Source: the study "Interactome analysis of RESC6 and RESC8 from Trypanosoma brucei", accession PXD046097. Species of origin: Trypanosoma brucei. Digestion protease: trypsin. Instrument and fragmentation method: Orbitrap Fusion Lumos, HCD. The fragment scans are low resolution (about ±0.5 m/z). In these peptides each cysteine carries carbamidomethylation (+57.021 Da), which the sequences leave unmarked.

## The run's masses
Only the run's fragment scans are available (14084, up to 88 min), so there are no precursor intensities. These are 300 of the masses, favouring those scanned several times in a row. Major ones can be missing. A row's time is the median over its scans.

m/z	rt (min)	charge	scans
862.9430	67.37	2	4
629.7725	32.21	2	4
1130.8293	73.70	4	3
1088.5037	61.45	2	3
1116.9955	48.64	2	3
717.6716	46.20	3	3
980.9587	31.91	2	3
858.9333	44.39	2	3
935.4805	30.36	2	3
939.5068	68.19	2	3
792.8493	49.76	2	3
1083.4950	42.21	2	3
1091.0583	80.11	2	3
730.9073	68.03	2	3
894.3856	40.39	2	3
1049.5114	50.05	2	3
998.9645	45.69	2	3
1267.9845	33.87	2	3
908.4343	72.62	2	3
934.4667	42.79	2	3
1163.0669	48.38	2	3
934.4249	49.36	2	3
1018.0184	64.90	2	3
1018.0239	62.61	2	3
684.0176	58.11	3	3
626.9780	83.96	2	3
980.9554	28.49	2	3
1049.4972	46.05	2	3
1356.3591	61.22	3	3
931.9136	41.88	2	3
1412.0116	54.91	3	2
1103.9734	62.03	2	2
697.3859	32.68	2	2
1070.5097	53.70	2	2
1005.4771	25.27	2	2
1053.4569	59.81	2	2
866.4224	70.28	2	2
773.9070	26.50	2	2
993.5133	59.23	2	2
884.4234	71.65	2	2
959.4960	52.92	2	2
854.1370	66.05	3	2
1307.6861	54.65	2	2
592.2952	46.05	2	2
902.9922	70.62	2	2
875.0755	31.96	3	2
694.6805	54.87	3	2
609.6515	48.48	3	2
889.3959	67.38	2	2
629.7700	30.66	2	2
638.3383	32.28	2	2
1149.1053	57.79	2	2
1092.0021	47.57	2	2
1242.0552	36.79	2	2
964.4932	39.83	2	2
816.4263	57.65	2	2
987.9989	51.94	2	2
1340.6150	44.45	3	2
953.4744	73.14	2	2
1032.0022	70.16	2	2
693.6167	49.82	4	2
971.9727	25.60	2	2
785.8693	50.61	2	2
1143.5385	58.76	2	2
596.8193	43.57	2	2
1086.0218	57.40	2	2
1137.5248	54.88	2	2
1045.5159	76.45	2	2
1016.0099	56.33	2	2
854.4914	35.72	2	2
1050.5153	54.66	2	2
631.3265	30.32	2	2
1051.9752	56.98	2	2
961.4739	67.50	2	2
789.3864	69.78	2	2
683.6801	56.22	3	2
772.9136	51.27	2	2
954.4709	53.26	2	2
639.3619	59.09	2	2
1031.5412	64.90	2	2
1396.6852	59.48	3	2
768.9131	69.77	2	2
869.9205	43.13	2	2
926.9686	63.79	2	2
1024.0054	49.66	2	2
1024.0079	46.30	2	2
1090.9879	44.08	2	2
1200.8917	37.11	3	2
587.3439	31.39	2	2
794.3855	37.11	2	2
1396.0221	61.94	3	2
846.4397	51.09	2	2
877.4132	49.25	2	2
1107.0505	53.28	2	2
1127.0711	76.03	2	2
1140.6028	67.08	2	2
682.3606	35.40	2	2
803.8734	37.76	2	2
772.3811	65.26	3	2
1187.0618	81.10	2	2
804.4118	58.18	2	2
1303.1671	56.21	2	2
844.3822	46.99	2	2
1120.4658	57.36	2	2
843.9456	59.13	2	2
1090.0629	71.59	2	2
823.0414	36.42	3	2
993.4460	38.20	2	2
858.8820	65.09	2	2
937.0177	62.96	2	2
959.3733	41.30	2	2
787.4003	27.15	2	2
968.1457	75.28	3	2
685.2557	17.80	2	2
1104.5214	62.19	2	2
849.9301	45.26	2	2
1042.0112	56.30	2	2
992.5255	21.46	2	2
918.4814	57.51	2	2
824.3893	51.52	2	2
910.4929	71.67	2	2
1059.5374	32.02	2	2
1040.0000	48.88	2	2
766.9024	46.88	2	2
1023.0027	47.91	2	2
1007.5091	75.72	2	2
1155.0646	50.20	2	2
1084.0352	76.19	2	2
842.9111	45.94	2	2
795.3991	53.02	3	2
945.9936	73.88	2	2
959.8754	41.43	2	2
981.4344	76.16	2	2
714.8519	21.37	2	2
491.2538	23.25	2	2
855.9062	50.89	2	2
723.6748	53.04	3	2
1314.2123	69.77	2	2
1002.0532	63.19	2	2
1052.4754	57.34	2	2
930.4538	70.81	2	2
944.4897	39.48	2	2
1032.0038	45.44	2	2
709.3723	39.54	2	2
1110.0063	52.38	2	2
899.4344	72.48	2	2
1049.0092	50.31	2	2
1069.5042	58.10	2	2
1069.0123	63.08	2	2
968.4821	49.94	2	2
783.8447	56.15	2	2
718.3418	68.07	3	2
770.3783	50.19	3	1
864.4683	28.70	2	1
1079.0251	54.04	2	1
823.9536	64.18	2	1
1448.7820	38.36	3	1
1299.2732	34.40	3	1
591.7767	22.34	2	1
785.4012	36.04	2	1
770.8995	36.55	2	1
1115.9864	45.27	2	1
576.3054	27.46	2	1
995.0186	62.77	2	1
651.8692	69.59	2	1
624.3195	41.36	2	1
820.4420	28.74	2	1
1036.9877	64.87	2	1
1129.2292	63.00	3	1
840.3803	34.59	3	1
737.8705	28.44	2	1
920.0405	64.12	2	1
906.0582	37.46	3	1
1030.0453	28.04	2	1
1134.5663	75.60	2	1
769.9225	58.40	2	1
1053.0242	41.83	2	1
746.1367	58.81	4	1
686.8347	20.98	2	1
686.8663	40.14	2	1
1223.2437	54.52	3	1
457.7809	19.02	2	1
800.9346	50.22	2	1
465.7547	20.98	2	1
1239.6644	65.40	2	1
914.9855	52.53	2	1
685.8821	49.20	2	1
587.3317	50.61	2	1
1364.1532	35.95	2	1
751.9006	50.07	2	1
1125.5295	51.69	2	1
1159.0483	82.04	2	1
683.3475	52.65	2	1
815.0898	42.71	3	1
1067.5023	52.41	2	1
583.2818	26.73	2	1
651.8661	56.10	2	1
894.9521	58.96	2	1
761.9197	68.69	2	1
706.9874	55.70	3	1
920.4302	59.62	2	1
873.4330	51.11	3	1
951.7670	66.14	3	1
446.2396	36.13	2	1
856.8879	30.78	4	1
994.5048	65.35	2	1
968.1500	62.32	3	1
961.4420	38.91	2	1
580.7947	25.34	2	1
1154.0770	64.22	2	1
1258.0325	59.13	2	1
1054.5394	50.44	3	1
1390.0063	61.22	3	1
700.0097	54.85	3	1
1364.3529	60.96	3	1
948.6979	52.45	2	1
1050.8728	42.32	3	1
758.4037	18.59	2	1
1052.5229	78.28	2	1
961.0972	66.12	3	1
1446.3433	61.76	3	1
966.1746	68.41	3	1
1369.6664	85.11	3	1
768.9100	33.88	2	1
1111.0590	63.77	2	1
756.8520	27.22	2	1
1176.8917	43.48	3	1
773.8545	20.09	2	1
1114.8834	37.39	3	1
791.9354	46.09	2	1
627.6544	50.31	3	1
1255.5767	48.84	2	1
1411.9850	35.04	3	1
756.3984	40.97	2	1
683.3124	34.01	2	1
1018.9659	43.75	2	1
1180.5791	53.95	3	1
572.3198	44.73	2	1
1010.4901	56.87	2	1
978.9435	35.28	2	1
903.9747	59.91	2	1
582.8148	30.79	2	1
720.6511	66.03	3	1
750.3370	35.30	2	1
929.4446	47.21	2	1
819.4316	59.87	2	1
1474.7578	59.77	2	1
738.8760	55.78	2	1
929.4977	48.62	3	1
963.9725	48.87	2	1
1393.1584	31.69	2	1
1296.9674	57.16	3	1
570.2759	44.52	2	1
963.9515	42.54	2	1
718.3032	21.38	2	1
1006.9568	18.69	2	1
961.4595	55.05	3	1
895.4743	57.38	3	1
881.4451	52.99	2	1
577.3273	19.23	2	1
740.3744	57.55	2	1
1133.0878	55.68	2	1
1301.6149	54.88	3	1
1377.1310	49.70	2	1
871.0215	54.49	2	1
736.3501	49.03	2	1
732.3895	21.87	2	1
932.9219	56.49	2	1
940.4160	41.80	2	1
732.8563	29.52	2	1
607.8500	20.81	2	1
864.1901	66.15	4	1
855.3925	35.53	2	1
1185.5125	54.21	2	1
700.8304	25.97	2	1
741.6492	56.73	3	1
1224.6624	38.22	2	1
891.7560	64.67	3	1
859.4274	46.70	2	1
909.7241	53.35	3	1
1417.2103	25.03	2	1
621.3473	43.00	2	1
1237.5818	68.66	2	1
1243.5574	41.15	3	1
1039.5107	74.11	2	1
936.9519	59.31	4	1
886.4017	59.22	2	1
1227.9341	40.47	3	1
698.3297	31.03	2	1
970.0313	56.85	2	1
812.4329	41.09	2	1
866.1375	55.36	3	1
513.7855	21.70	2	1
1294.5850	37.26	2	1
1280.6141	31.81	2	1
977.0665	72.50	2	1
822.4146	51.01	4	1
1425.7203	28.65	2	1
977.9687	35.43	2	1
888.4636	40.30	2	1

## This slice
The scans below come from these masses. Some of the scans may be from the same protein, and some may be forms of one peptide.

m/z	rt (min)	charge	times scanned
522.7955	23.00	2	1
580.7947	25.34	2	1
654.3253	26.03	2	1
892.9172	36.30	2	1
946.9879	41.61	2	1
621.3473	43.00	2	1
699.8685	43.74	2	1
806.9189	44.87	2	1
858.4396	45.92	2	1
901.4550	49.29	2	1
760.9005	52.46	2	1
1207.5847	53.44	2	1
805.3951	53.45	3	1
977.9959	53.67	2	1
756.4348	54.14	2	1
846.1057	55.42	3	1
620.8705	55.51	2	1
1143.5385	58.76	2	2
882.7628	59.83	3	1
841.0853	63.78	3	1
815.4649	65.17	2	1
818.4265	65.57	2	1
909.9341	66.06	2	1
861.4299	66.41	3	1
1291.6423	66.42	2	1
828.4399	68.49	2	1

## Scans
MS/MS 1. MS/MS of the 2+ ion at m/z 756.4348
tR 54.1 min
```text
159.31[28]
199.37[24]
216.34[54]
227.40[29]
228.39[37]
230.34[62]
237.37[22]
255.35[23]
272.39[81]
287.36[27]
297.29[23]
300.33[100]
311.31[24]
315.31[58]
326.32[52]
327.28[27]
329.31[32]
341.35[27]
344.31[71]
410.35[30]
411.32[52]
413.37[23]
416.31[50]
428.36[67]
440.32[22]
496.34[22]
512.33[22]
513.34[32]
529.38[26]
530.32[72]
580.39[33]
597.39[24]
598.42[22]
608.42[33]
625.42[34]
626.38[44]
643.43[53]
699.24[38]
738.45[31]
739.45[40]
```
Putative IDs: {"DRLQELLILENR": "70%", "something unlisted": "30%"}
Assignments: 496.34: b4-NH3, 513.34: b4, 699.24: y11²⁺

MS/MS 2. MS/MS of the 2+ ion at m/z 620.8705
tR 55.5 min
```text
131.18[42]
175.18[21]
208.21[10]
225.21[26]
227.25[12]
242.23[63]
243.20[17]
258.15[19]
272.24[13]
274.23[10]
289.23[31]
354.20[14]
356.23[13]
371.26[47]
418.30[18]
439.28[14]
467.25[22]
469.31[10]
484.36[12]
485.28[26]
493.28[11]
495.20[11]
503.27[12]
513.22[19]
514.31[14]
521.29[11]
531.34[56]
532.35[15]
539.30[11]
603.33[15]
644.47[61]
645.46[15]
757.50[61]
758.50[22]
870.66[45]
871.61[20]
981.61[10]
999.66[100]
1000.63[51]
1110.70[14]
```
Putative IDs: {"LQELLILENR": "99%"}
Assignments: 175.18: y1, 225.21: b2-NH3, 242.23: b2, 272.24: y2-NH3, 289.23: y2, 354.20: b3-NH3, 371.26: b3, 418.30: y3, 467.25: b4-NH3, 484.36: b4, 531.34: y4, 532.35: y4 iso1, 644.47: y5, 645.46: y5 iso1, 757.50: y6, 758.50: y6 iso1, 870.66: y7, 871.61: y7 iso1, 981.61: y8-H2O, 999.66: y8, 1000.63: y8 iso1, 1110.70: y9-NH3

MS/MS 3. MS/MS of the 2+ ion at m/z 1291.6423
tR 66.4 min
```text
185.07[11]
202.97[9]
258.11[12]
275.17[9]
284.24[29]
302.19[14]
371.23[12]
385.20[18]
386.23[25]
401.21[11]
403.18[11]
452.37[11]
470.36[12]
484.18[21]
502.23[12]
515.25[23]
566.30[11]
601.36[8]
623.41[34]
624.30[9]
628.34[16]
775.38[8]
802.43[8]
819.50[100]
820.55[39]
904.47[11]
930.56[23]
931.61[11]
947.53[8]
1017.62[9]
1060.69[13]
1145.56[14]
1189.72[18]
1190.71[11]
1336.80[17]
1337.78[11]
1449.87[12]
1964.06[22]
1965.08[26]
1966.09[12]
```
Putative IDs: {"TTVVSMPCQELFELQPVGYQQK": "99%"}
Assignments: 185.07: b2-H2O, 275.17: y2, 284.24: b3-H2O, 302.19: b3, 386.23: y3-NH3, 401.21: b4, 403.18: y3, 470.36: b5-H2O, 566.30: y4, 601.36: b6-H2O, 623.41: y5, 624.30: y5 iso1, 802.43: y7-NH3, 819.50: y7, 820.55: y7 iso1, 930.56: y8-NH3, 931.61: y8-NH3 iso1, 947.53: y8, 1060.69: y9, 1189.72: y10, 1336.80: y11, 1337.78: y11 iso1, 1449.87: y12, 1964.06: y16, 1965.08: y16 iso1

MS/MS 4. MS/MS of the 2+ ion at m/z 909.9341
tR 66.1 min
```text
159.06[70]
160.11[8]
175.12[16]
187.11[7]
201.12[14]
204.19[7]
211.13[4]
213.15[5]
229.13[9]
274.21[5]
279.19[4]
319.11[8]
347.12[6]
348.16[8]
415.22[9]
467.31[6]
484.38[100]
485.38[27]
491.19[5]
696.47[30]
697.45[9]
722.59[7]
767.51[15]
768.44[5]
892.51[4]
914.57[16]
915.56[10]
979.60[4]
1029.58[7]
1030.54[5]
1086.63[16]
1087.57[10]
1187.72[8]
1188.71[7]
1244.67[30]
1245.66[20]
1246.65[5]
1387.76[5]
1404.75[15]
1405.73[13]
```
Putative IDs: {"DLWCGTGDFAPDPLVR": "99%"}
Assignments: 159.06: imm. W, 175.12: y1, 201.12: a2, 211.13: b2-H2O, 229.13: b2, 274.21: y2, 415.22: b3, 467.31: y4-NH3, 484.38: y4, 485.38: y4 iso1, 696.47: y6, 697.45: y6 iso1, 767.51: y7, 768.44: y7 iso1, 914.57: y8, 915.56: y8 iso1, 1029.58: y9, 1030.54: y9 iso1, 1086.63: y10, 1087.57: y10 iso1, 1187.72: y11, 1188.71: y11 iso1, 1244.67: y12, 1245.66: y12 iso1, 1387.76: y13-NH3, 1404.75: y13, 1405.73: y13 iso1

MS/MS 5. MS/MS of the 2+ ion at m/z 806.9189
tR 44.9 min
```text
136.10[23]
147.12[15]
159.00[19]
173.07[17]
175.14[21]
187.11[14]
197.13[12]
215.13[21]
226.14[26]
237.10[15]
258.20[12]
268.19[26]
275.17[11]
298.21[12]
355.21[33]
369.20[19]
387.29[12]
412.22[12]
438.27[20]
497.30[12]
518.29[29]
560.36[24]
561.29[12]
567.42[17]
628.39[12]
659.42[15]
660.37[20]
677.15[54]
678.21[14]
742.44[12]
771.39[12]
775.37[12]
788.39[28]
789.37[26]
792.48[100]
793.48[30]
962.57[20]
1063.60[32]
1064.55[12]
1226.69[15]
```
Putative IDs: {"ATLTYTGLPQEYQK": "99%"}
Assignments: 136.10: imm. Y, 147.12: y1, 173.07: b2, 258.20: a3 or y2-NH3, 268.19: b3-H2O, 275.17: y2, 369.20: b4-H2O, 387.29: b4, 438.27: y3, 567.42: y4, 771.39: y13²⁺, 775.37: y6-NH3, 792.48: y6, 793.48: y6 iso1, 962.57: y8, 1063.60: y9, 1064.55: y9 iso1, 1226.69: y10

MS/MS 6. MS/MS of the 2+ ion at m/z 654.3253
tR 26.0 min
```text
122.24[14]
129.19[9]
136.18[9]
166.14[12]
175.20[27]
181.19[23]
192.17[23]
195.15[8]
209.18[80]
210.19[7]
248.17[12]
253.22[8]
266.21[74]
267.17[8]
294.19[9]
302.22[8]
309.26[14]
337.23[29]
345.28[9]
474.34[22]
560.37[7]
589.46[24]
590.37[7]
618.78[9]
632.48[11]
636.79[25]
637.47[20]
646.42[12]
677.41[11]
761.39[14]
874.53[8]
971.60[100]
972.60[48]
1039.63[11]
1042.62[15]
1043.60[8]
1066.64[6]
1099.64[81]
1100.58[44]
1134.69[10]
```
Putative IDs: {"AHGAPLGDDEVAR": "99%"}
Assignments: 175.20: y1, 181.19: a2, 192.17: b2-NH3, 209.18: b2, 248.17: b3-H2O, 266.21: b3, 309.26: a4, 337.23: b4, 345.28: y3, 474.34: y4, 589.46: y5, 590.37: y5 iso1, 618.78: y12²⁺, 761.39: y7, 874.53: y8, 971.60: y9, 972.60: y9 iso1, 1042.62: y10, 1043.60: y10 iso1, 1099.64: y11, 1100.58: y11 iso1

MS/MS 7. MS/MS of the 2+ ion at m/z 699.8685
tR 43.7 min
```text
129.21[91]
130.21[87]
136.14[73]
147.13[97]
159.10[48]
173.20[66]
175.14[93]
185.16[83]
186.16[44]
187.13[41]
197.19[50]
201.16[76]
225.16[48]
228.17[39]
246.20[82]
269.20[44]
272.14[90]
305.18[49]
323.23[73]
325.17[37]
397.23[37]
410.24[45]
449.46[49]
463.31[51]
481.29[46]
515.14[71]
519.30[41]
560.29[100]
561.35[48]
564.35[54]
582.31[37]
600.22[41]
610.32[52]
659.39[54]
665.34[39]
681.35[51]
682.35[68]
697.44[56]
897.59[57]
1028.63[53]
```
Putative IDs: {"EAAVMHQLCLVK": "99%"}
Assignments: 147.13: y1, 173.20: a2, 201.16: b2, 228.17: y2-H2O, 246.20: y2, 272.14: b3, 449.46: y7²⁺, 519.30: y4, 564.35: y9²⁺, 897.59: y7, 1028.63: y8

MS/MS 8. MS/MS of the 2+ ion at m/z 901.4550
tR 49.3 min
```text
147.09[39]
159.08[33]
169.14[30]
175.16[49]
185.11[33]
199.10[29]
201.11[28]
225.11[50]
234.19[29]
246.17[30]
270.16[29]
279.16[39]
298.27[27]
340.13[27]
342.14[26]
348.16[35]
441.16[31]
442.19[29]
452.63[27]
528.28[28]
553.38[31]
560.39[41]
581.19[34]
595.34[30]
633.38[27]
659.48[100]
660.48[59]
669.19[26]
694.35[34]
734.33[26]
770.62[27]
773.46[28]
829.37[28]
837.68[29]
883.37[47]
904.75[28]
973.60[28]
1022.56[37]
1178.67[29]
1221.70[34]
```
Putative IDs: {"SHDQITFPEDVTVSVK": "99%"}
Assignments: 147.09: y1, 225.11: b2, 246.17: y2, 340.13: b3, 528.28: b9²⁺, 581.19: b5, 829.37: b7, 973.60: y9, 1221.70: y11

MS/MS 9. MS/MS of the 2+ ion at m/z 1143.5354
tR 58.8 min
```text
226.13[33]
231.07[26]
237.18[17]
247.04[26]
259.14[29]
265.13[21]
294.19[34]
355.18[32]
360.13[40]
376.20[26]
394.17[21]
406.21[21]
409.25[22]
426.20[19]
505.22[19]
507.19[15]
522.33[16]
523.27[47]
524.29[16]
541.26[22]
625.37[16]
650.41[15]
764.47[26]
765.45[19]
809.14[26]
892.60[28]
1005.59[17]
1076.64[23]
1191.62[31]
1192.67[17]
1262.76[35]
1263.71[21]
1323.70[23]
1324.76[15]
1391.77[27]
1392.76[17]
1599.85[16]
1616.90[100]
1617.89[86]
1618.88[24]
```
Putative IDs: {"YTEEFPQEADALQNQLDFK": "99%"}
Assignments: 237.18: a2, 247.04: b2-H2O, 265.13: b2, 294.19: y2, 376.20: b3-H2O, 394.17: b3, 409.25: y3, 505.22: b4-H2O, 522.33: y4, 523.27: b4, 524.29: b4 iso1, 650.41: y5, 764.47: y6, 809.14: y14²⁺, 892.60: y7, 1005.59: y8, 1076.64: y9, 1191.62: y10, 1192.67: y10 iso1, 1262.76: y11, 1263.71: y11 iso1, 1391.77: y12, 1392.76: y12 iso1, 1599.85: y14-NH3, 1616.90: y14, 1617.89: y14 iso1

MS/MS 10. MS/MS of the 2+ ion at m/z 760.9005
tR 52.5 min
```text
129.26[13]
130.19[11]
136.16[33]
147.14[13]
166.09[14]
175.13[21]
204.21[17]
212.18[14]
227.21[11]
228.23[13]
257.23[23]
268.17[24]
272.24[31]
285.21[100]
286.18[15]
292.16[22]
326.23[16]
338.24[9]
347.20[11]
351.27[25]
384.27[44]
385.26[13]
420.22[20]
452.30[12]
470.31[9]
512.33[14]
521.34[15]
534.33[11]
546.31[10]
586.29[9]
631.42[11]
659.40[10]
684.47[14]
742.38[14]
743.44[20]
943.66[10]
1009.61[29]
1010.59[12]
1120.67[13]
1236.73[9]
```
Putative IDs: {"FHVQPEVYGIFGK": "99%"}
Assignments: 129.26: y1-H2O, 136.16: imm. Y, 147.14: y1, 204.21: y2, 257.23: a2, 268.17: b2-NH3, 285.21: b2, 351.27: y3, 384.27: b3, 385.26: b3 iso1, 512.33: b4, 521.34: y5, 659.40: b11²⁺, 684.47: y6, 1009.61: y9, 1010.59: y9 iso1, 1120.67: y10-NH3, 1236.73: y11

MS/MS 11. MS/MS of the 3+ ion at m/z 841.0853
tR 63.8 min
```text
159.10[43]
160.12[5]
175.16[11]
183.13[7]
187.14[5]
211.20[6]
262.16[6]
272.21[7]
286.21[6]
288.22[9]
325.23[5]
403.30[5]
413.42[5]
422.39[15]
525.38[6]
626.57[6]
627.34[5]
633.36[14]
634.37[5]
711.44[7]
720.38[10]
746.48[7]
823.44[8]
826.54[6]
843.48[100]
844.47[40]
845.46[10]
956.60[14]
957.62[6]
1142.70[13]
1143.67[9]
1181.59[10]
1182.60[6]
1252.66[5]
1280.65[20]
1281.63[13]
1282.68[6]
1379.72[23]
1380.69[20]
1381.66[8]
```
Putative IDs: {"FNFSSHPYGSGVVWLPLNTAGDR": "90%"}
Assignments: 159.10: imm. W, 175.16: y1, 262.16: b2, 272.21: y2-H2O, 422.39: y8²⁺, 633.36: y6, 634.37: y6 iso1, 720.38: b6, 746.48: y7, 826.54: y8-NH3, 843.48: y8, 844.47: y8 iso1, 956.60: y9, 957.62: y9 iso1, 1142.70: y10, 1143.67: y10 iso1, 1181.59: b11, 1182.60: b11 iso1, 1280.65: b12, 1281.63: b12 iso1, 1379.72: b13, 1380.69: b13 iso1

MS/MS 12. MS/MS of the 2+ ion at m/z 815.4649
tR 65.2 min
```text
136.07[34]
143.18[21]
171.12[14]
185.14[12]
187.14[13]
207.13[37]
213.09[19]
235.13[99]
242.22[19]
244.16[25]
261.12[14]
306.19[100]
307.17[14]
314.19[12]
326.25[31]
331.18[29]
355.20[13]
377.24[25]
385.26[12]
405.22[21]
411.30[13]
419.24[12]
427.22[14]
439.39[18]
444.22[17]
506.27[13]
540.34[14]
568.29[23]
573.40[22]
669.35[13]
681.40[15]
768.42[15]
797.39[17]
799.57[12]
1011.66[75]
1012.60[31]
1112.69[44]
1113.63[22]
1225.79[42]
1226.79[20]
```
Putative IDs: {"YAAVLTPDLIELSPK": "99%"}
Assignments: 207.13: a2, 235.13: b2, 244.16: y2, 306.19: b3, 314.19: y3-NH3, 331.18: y3, 377.24: a4, 405.22: b4, 427.22: y4-NH3, 444.22: y4, 506.27: y9²⁺, 573.40: y5, 669.35: y6-NH3, 799.57: y7, 1011.66: y9, 1012.60: y9 iso1, 1112.69: y10, 1113.63: y10 iso1, 1225.79: y11, 1226.79: y11 iso1

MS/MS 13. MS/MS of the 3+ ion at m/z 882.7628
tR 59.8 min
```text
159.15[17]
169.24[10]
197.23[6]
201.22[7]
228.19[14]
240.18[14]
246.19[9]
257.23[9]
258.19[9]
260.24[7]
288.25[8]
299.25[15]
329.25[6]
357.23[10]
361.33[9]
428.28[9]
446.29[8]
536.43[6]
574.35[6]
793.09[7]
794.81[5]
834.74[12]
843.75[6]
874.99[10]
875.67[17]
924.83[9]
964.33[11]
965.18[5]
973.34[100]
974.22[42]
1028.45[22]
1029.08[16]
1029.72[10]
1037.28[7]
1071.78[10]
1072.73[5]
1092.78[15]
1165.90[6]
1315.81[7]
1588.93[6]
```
Putative IDs: {"SASAEQQPVCSADEDLREALQTIK": "99%"}
Assignments: 159.15: b2, 228.19: b3-H2O, 246.19: b3, 260.24: y2, 299.25: b4-H2O, 361.33: y3, 428.28: b5-H2O, 446.29: b5, 536.43: y9²⁺, 574.35: b6, 874.99: y15²⁺, 924.83: y16²⁺, 964.33: y17-H2O²⁺, 973.34: y17²⁺, 1037.28: y18²⁺, 1071.78: y9, 1072.73: y9 iso1, 1165.90: y20²⁺, 1315.81: y11, 1588.93: y14

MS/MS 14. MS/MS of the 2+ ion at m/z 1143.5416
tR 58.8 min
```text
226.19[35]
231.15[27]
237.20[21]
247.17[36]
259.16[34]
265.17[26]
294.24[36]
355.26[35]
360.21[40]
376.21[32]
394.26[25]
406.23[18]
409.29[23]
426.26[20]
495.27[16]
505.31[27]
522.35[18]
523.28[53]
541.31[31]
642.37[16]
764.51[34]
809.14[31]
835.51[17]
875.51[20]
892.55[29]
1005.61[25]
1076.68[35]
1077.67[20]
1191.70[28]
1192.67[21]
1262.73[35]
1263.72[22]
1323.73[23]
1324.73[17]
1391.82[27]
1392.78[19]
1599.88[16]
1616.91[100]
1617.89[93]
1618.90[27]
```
The same precursor as scan 9 and at about the same time. The peaks in common include scan 9's y7, y8, y9, y10, y11, y12, y14 and y14²⁺.
Putative IDs: {"YTEEFPQEADALQNQLDFK": "99%"}
Assignments: 237.20: a2, 247.17: b2-H2O, 265.17: b2, 294.24: y2, 376.21: b3-H2O, 394.26: b3, 409.29: y3, 495.27: a4, 505.31: b4-H2O or y4-NH3, 522.35: y4, 523.28: b4, 642.37: a5, 764.51: y6, 809.14: y14²⁺, 875.51: y7-NH3, 892.55: y7, 1005.61: y8, 1076.68: y9, 1077.67: y9 iso1, 1191.70: y10, 1192.67: y10 iso1, 1262.73: y11, 1263.72: y11 iso1, 1391.82: y12, 1392.78: y12 iso1, 1599.88: y14-NH3, 1616.91: y14, 1617.89: y14 iso1

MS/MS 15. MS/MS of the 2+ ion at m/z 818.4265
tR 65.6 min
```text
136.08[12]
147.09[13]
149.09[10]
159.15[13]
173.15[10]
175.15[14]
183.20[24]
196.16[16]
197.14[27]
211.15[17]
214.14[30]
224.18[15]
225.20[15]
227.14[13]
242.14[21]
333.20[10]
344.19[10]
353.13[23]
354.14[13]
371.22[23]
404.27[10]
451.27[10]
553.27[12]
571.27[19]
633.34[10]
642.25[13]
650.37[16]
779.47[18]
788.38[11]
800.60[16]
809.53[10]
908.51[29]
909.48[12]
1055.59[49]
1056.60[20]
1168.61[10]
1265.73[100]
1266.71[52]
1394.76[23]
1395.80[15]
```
Putative IDs: {"QLEPLFEESQIFR": "99%"}
Assignments: 175.15: y1, 214.14: a2, 224.18: b2-H2O, 242.14: b2, 353.13: b3-H2O, 371.22: b3, 451.27: b4-NH3, 633.34: y5-NH3 or y10²⁺, 650.37: y5, 779.47: y6, 809.53: prec-H2O²⁺, 908.51: y7, 909.48: y7 iso1, 1055.59: y8, 1056.60: y8 iso1, 1168.61: y9, 1265.73: y10, 1266.71: y10 iso1, 1394.76: y11, 1395.80: y11 iso1

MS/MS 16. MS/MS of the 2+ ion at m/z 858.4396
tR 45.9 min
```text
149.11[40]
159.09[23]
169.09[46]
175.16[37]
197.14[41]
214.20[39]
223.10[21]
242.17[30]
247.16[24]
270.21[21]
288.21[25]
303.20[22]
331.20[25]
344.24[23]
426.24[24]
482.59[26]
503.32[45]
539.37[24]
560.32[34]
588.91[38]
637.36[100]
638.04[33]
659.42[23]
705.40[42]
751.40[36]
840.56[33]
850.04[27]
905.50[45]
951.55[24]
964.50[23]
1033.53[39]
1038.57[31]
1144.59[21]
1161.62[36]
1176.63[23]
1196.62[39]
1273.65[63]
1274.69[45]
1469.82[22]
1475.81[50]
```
Putative IDs: {"FVPVPPELSSSHEYK": "90%"}
Assignments: 247.16: b2, 344.24: b3, 426.24: b4-NH3, 588.91: y10²⁺, 637.36: b6, 1176.63: y10, 1273.65: y11, 1274.69: y11 iso1, 1469.82: y13

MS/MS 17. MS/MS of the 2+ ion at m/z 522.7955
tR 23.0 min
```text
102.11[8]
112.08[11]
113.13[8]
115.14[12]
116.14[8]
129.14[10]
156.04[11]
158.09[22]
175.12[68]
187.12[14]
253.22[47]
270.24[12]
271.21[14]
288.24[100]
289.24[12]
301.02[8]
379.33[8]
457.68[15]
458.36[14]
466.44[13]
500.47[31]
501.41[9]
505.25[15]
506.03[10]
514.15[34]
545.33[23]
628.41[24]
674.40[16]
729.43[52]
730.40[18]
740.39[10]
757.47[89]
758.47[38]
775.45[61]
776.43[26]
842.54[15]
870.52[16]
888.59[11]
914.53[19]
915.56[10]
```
Putative IDs: {"LRTEQELR": "99%"}
Assignments: 158.09: y1-NH3, 175.12: y1, 253.22: b2-NH3, 270.24: b2, 271.21: y2-NH3, 288.24: y2, 379.33: b6²⁺ or y6-H2O²⁺, 466.44: y7²⁺, 500.47: b4, 501.41: b4 iso1, 514.15: prec-H2O²⁺, 545.33: y4, 628.41: b5, 674.40: y5, 740.39: b6-NH3, 757.47: b6, 758.47: b6 iso1, 775.45: y6, 776.43: y6 iso1, 842.54: a7, 870.52: b7, 914.53: y7-NH3, 915.56: y7-NH3 iso1

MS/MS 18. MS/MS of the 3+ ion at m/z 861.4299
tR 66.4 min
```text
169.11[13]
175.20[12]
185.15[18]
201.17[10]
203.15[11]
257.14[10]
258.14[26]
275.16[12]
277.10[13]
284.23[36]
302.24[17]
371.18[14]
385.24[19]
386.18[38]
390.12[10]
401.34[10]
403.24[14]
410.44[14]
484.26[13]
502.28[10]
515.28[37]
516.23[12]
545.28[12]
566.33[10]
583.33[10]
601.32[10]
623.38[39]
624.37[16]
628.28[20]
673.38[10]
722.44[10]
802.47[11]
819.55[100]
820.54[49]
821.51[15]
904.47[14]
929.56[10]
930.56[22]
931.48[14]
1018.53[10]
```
Same neutral mass as scan 3, at another charge and at about the same time. Recurring here: that scan's b3, b4, y2, y3, y4, y5 and y7.
Putative IDs: {"TTVVSMPCQELFELQPVGYQQK": "90%"}
Assignments: 175.20: a2, 185.15: b2-H2O, 203.15: b2, 257.14: y2-H2O, 275.16: y2, 302.24: b3, 385.24: y3-H2O, 401.34: b4, 403.24: y3, 410.44: y7²⁺, 566.33: y4, 601.32: b6-H2O, 623.38: y5, 624.37: y5 iso1, 722.44: y6, 802.47: y7-NH3, 819.55: y7, 820.54: y7 iso1, 929.56: y8-H2O, 930.56: y8-NH3, 931.48: y8-NH3 iso1

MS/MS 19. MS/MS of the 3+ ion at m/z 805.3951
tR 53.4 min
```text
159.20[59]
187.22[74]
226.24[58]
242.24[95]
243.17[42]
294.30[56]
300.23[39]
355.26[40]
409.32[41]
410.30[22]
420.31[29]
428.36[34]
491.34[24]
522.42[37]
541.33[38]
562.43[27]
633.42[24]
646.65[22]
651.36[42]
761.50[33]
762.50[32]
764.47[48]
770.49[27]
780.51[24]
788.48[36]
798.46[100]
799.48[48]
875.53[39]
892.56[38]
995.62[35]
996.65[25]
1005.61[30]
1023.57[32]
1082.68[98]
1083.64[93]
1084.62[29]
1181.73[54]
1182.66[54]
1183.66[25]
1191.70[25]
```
Relative to scan 14, the neutral mass is about 128.09 Da heavier. Recurring here: scan 14's y2, y3, y4, y6, y7, y8 and y10. Shifted by that mass: scan 14's b4 to 651.36 (b5 here).
Putative IDs: {"KYTEEFPQEADALQNQLDFK": "99%"}
Assignments: 294.30: y2, 409.32: y3, 522.42: y4, 633.42: b5-H2O or y5-NH3, 651.36: b5, 764.47: y6, 770.49: a6, 780.51: b6-H2O, 798.46: b6, 799.48: b6 iso1, 892.56: y7, 1005.61: y8, 1023.57: b8, 1191.70: y10

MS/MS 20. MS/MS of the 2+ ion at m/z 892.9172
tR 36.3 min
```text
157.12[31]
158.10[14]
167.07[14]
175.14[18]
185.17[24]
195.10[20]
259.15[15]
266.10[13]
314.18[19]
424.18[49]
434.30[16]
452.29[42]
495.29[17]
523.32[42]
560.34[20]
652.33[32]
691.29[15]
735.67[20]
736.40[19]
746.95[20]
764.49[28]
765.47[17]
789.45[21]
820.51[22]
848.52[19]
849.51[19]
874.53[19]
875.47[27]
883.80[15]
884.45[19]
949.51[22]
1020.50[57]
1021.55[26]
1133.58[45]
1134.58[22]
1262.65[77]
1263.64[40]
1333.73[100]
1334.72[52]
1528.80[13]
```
Putative IDs: {"SGIGHAELAEEENLCR": "99%"}
Assignments: 157.12: y1-H2O, 175.14: y1, 434.30: b5-H2O, 452.29: b5, 495.29: a6, 523.32: b6, 652.33: b7, 691.29: y5, 764.49: y13²⁺, 765.47: b8, 820.51: y6, 883.80: prec-H2O²⁺, 949.51: y7, 1020.50: y8, 1021.55: y8 iso1, 1133.58: y9, 1134.58: y9 iso1, 1262.65: y10, 1263.64: y10 iso1, 1333.73: y11, 1334.72: y11 iso1

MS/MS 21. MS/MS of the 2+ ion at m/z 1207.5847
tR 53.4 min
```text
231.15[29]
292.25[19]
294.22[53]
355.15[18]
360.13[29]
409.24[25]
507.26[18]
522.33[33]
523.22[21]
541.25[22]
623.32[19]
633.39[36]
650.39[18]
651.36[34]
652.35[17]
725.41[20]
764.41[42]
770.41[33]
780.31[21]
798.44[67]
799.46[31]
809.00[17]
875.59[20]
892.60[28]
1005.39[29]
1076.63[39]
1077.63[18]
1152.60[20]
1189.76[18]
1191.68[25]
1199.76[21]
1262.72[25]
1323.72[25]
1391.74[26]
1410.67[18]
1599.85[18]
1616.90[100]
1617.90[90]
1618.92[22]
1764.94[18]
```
Same neutral mass as scan 19, in a different charge state and at about the same time. Recurring here: scan 19's b5, b6, y2, y3, y6, y7 and y10.
Putative IDs: {"KYTEEFPQEADALQNQLDFK": "99%"}
Assignments: 292.25: b2, 294.22: y2, 409.24: y3, 522.33: y4 or b4, 623.32: a5, 633.39: b5-H2O, 650.39: y5, 651.36: b5, 652.35: b5 iso1, 764.41: y6, 770.41: a6, 780.31: b6-H2O, 798.44: b6, 799.46: b6 iso1, 809.00: y14²⁺, 892.60: y7, 1005.39: b8-H2O or y8, 1076.63: y9, 1077.63: y9 iso1, 1152.60: b9, 1191.68: y10, 1262.72: y11, 1391.74: y12, 1599.85: y14-NH3, 1616.90: y14, 1617.90: y14 iso1, 1764.94: b15

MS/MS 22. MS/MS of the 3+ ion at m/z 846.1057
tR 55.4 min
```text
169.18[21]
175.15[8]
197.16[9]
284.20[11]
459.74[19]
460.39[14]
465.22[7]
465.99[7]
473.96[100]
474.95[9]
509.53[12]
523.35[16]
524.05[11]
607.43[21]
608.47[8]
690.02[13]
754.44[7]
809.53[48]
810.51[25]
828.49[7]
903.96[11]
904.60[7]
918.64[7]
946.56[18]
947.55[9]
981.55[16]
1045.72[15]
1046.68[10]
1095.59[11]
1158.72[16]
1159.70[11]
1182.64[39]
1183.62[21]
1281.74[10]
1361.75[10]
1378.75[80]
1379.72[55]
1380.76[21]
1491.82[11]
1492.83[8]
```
Putative IDs: {"KYEALGFHVIPVSNGDSDFTALR": "99%"}
Assignments: 175.15: y1, 460.39: y4, 473.96: b8²⁺, 523.35: b9²⁺, 607.43: y5, 608.47: y5 iso1, 690.02: y13²⁺, 809.53: y7 or b7, 918.64: a8, 946.56: b8, 947.55: b8 iso1, 981.55: y9, 1045.72: b9, 1046.68: b9 iso1, 1095.59: y10, 1158.72: b10, 1159.70: b10 iso1, 1182.64: y11, 1183.62: y11 iso1, 1281.74: y12, 1361.75: y13-NH3, 1378.75: y13, 1379.72: y13 iso1, 1491.82: y14, 1492.83: y14 iso1

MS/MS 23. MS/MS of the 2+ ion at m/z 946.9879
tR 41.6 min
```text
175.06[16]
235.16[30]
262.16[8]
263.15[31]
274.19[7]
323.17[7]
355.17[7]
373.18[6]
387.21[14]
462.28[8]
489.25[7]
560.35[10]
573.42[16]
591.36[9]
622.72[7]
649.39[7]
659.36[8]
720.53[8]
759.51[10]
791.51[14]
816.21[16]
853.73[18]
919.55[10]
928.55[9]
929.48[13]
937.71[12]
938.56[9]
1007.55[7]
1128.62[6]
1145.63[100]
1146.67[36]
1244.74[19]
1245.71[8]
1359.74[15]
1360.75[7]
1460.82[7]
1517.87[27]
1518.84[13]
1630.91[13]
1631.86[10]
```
Putative IDs: {"YVIGTDVPEKAEESSLR": "99%"}
Assignments: 175.06: y1, 235.16: a2, 263.15: b2, 462.28: y4, 573.42: y10²⁺ or y5-H2O, 591.36: y5, 622.72: y11²⁺, 649.39: b6, 759.51: y14²⁺, 791.51: y7, 816.21: y15²⁺, 919.55: y8, 1128.62: y10-NH3, 1145.63: y10, 1146.67: y10 iso1, 1244.74: y11, 1245.71: y11 iso1, 1359.74: y12, 1360.75: y12 iso1, 1460.82: y13, 1517.87: y14, 1518.84: b14, 1630.91: y15, 1631.86: y15 iso1

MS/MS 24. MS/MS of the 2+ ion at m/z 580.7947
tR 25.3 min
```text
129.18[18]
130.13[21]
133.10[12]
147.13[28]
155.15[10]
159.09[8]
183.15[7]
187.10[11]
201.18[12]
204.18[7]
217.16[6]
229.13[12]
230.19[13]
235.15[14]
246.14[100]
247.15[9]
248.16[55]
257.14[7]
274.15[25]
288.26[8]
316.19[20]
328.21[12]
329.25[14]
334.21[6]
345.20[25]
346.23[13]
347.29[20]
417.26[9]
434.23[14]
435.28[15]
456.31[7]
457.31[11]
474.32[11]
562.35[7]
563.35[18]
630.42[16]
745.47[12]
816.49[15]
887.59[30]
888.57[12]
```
Putative IDs: {"CLAADGVQQAK": "99%"}
Assignments: 129.18: y1-H2O, 130.13: y1-NH3, 133.10: a1, 147.13: y1, 201.18: y2-NH3, 246.14: a2, 257.14: b2-NH3, 274.15: b2, 328.21: y3-H2O, 329.25: y3-NH3, 345.20: b3, 346.23: y3, 456.31: y4-H2O, 457.31: y4-NH3, 474.32: y4, 630.42: y6, 745.47: y7, 816.49: y8, 887.59: y9, 888.57: y9 iso1

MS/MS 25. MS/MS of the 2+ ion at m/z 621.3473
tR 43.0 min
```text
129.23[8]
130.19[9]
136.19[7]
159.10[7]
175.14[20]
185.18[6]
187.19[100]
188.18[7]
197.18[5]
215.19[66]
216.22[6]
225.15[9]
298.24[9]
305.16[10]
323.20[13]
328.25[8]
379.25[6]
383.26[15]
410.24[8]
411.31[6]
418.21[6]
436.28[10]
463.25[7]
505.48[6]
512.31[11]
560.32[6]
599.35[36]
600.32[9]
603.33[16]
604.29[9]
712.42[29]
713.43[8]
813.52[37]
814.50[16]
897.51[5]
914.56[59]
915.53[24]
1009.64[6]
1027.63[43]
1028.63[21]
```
Putative IDs: {"TLLTTLSEAHR": "99%"}
Assignments: 175.14: y1, 187.19: a2, 197.18: b2-H2O, 215.19: b2, 328.25: b3, 383.26: y3, 505.48: y9-H2O²⁺, 512.31: y4, 599.35: y5, 600.32: y5 iso1, 712.42: y6, 713.43: y6 iso1, 813.52: y7, 814.50: y7 iso1, 897.51: y8-NH3, 914.56: y8, 915.53: y8 iso1, 1009.64: y9-H2O, 1027.63: y9, 1028.63: y9 iso1

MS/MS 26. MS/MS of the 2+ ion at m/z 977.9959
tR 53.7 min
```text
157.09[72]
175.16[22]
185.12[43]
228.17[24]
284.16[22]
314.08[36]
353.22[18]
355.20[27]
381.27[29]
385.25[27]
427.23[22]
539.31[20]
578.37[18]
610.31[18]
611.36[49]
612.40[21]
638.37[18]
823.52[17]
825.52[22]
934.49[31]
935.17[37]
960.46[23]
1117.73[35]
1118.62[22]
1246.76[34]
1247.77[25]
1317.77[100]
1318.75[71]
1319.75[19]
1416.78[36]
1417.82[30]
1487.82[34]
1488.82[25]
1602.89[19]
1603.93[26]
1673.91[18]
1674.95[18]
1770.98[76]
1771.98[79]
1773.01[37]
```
Putative IDs: {"SPPADAVAEYETLPEPIR": "99%"}
Assignments: 157.09: a2, 175.16: y1, 185.12: b2, 353.22: b4, 385.25: y3, 539.31: b6, 610.31: a7, 611.36: y5, 612.40: y5 iso1, 638.37: b7, 825.52: y7, 934.49: y17²⁺, 1117.73: y9, 1118.62: y9 iso1, 1246.76: y10, 1247.77: y10 iso1, 1317.77: y11, 1318.75: y11 iso1, 1416.78: y12, 1417.82: y12 iso1, 1487.82: y13, 1488.82: y13 iso1, 1602.89: y14, 1673.91: y15, 1674.95: y15 iso1, 1770.98: y16, 1771.98: y16 iso1

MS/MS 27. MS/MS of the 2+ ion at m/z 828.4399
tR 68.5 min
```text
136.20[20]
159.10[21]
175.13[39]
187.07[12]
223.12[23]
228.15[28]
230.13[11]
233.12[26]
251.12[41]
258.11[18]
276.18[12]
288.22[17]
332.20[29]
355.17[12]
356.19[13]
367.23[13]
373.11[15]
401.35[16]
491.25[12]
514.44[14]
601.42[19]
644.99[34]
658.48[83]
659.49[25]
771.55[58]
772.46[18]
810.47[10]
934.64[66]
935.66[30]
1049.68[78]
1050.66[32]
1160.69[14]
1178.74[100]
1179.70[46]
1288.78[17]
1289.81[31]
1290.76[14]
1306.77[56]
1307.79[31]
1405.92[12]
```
Putative IDs: {"YSVQEDYLGSLLLR": "99%"}
Assignments: 175.13: y1, 223.12: a2, 233.12: b2-H2O, 251.12: b2, 288.22: y2, 332.20: b3-H2O, 401.35: y3, 514.44: y4, 601.42: y5, 644.99: y11-H2O²⁺, 658.48: y6, 659.49: y6 iso1, 771.55: y7, 772.46: y7 iso1, 934.64: y8, 935.66: y8 iso1, 1049.68: y9, 1050.66: y9 iso1, 1160.69: y10-H2O, 1178.74: y10, 1179.70: y10 iso1, 1288.78: y11-H2O, 1306.77: y11, 1307.79: y11 iso1, 1405.92: y12

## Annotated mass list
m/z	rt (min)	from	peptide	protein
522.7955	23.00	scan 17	LRTEQELR	Uncharacterized protein (Q388F3)
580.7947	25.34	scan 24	CLAADGVQQAK	Tb08.11J15.550
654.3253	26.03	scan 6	AHGAPLGDDEVAR	Tb08.11J15.550
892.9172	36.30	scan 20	SGIGHAELAEEENLCR	Uncharacterized protein (Q384P0)
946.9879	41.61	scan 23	YVIGTDVPEKAEESSLR	Nucleoside-diphosphate kinase (Q38AP0)
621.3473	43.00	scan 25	TLLTTLSEAHR	Uncharacterized protein (Q384P0)
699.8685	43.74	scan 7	EAAVMHQLCLVK	60S ribosomal protein L9, putative (Q38CD0)
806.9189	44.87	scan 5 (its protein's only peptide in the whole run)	ATLTYTGLPQEYQK	Uncharacterized protein (Q583W9) (rests on one peptide)
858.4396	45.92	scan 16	FVPVPPELSSSHEYK	Nucleoside-diphosphate kinase (Q38AP0)
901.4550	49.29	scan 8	SHDQITFPEDVTVSVK	60S ribosomal protein L9, putative (Q38CD0)
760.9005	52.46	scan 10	FHVQPEVYGIFGK	Tb08.11J15.550
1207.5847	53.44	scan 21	KYTEEFPQEADALQNQLDFK	Tb08.11J15.550
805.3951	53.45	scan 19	KYTEEFPQEADALQNQLDFK	Tb08.11J15.550
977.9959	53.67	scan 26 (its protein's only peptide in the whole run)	SPPADAVAEYETLPEPIR	ABC transporter, putative (Q4GYD6) (rests on one peptide)
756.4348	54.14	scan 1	DRLQELLILENR (uncertain)	Uncharacterized protein (Q388F3), if the peptide is right
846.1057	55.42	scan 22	KYEALGFHVIPVSNGDSDFTALR	Tb08.11J15.550
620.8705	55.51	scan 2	LQELLILENR	Uncharacterized protein (Q388F3)
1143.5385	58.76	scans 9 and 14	YTEEFPQEADALQNQLDFK	Tb08.11J15.550
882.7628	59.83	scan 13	SASAEQQPVCSADEDLREALQTIK	Uncharacterized protein (Q388F3)
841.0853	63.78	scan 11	FNFSSHPYGSGVVWLPLNTAGDR	Uncharacterized protein (Q388F3)
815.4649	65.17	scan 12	YAAVLTPDLIELSPK	Nucleoside-diphosphate kinase (Q38AP0)
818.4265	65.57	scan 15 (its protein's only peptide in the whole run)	QLEPLFEESQIFR	Glucose-6-phosphate 1-dehydrogenase (Q38BZ6) (rests on one peptide)
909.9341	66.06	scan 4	DLWCGTGDFAPDPLVR	Nucleoside-diphosphate kinase (Q38AP0)
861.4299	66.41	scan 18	TTVVSMPCQELFELQPVGYQQK	Tb08.11J15.550
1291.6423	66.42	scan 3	TTVVSMPCQELFELQPVGYQQK	Tb08.11J15.550
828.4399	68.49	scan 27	YSVQEDYLGSLLLR	Nucleoside-diphosphate kinase (Q38AP0)

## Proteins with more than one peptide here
- Scans 2, 11, 13 and 17: 4 peptides of Uncharacterized protein (Tb10.61.2220, Q388F3). These scans cover residues 94-103, 106-113, 148-171 and 256-278 of its 420 residues. Scan 1 may belong here too.
- Scans 3, 6, 9, 10, 14, 18, 19, 21, 22 and 24: 7 peptides of Transketolase (Tb08.11J15.550, Q57YL8). These scans cover residues 14-24, 205-227, 261-273, 286-298, 316-335 and 573-594 of its 669 residues.
- Scans 4, 12, 16, 23 and 27: 5 peptides of Nucleoside-diphosphate kinase (Tb10.6k15.3460, Q38AP0). These scans cover residues 397-411, 1174-1190, 1309-1323, 1908-1921 and 2271-2286 of its 2521 residues.
- Scans 7 and 8: 2 peptides of 60S ribosomal protein L9, putative (Tb10.70.7010, Q38CD0). These scans cover residues 5-20 and 155-166 of its 189 residues.
- Scans 20 and 25: 2 peptides of Uncharacterized protein (Tb11.02.5660, Q384P0). These scans cover residues 134-144 and 265-280 of its 419 residues.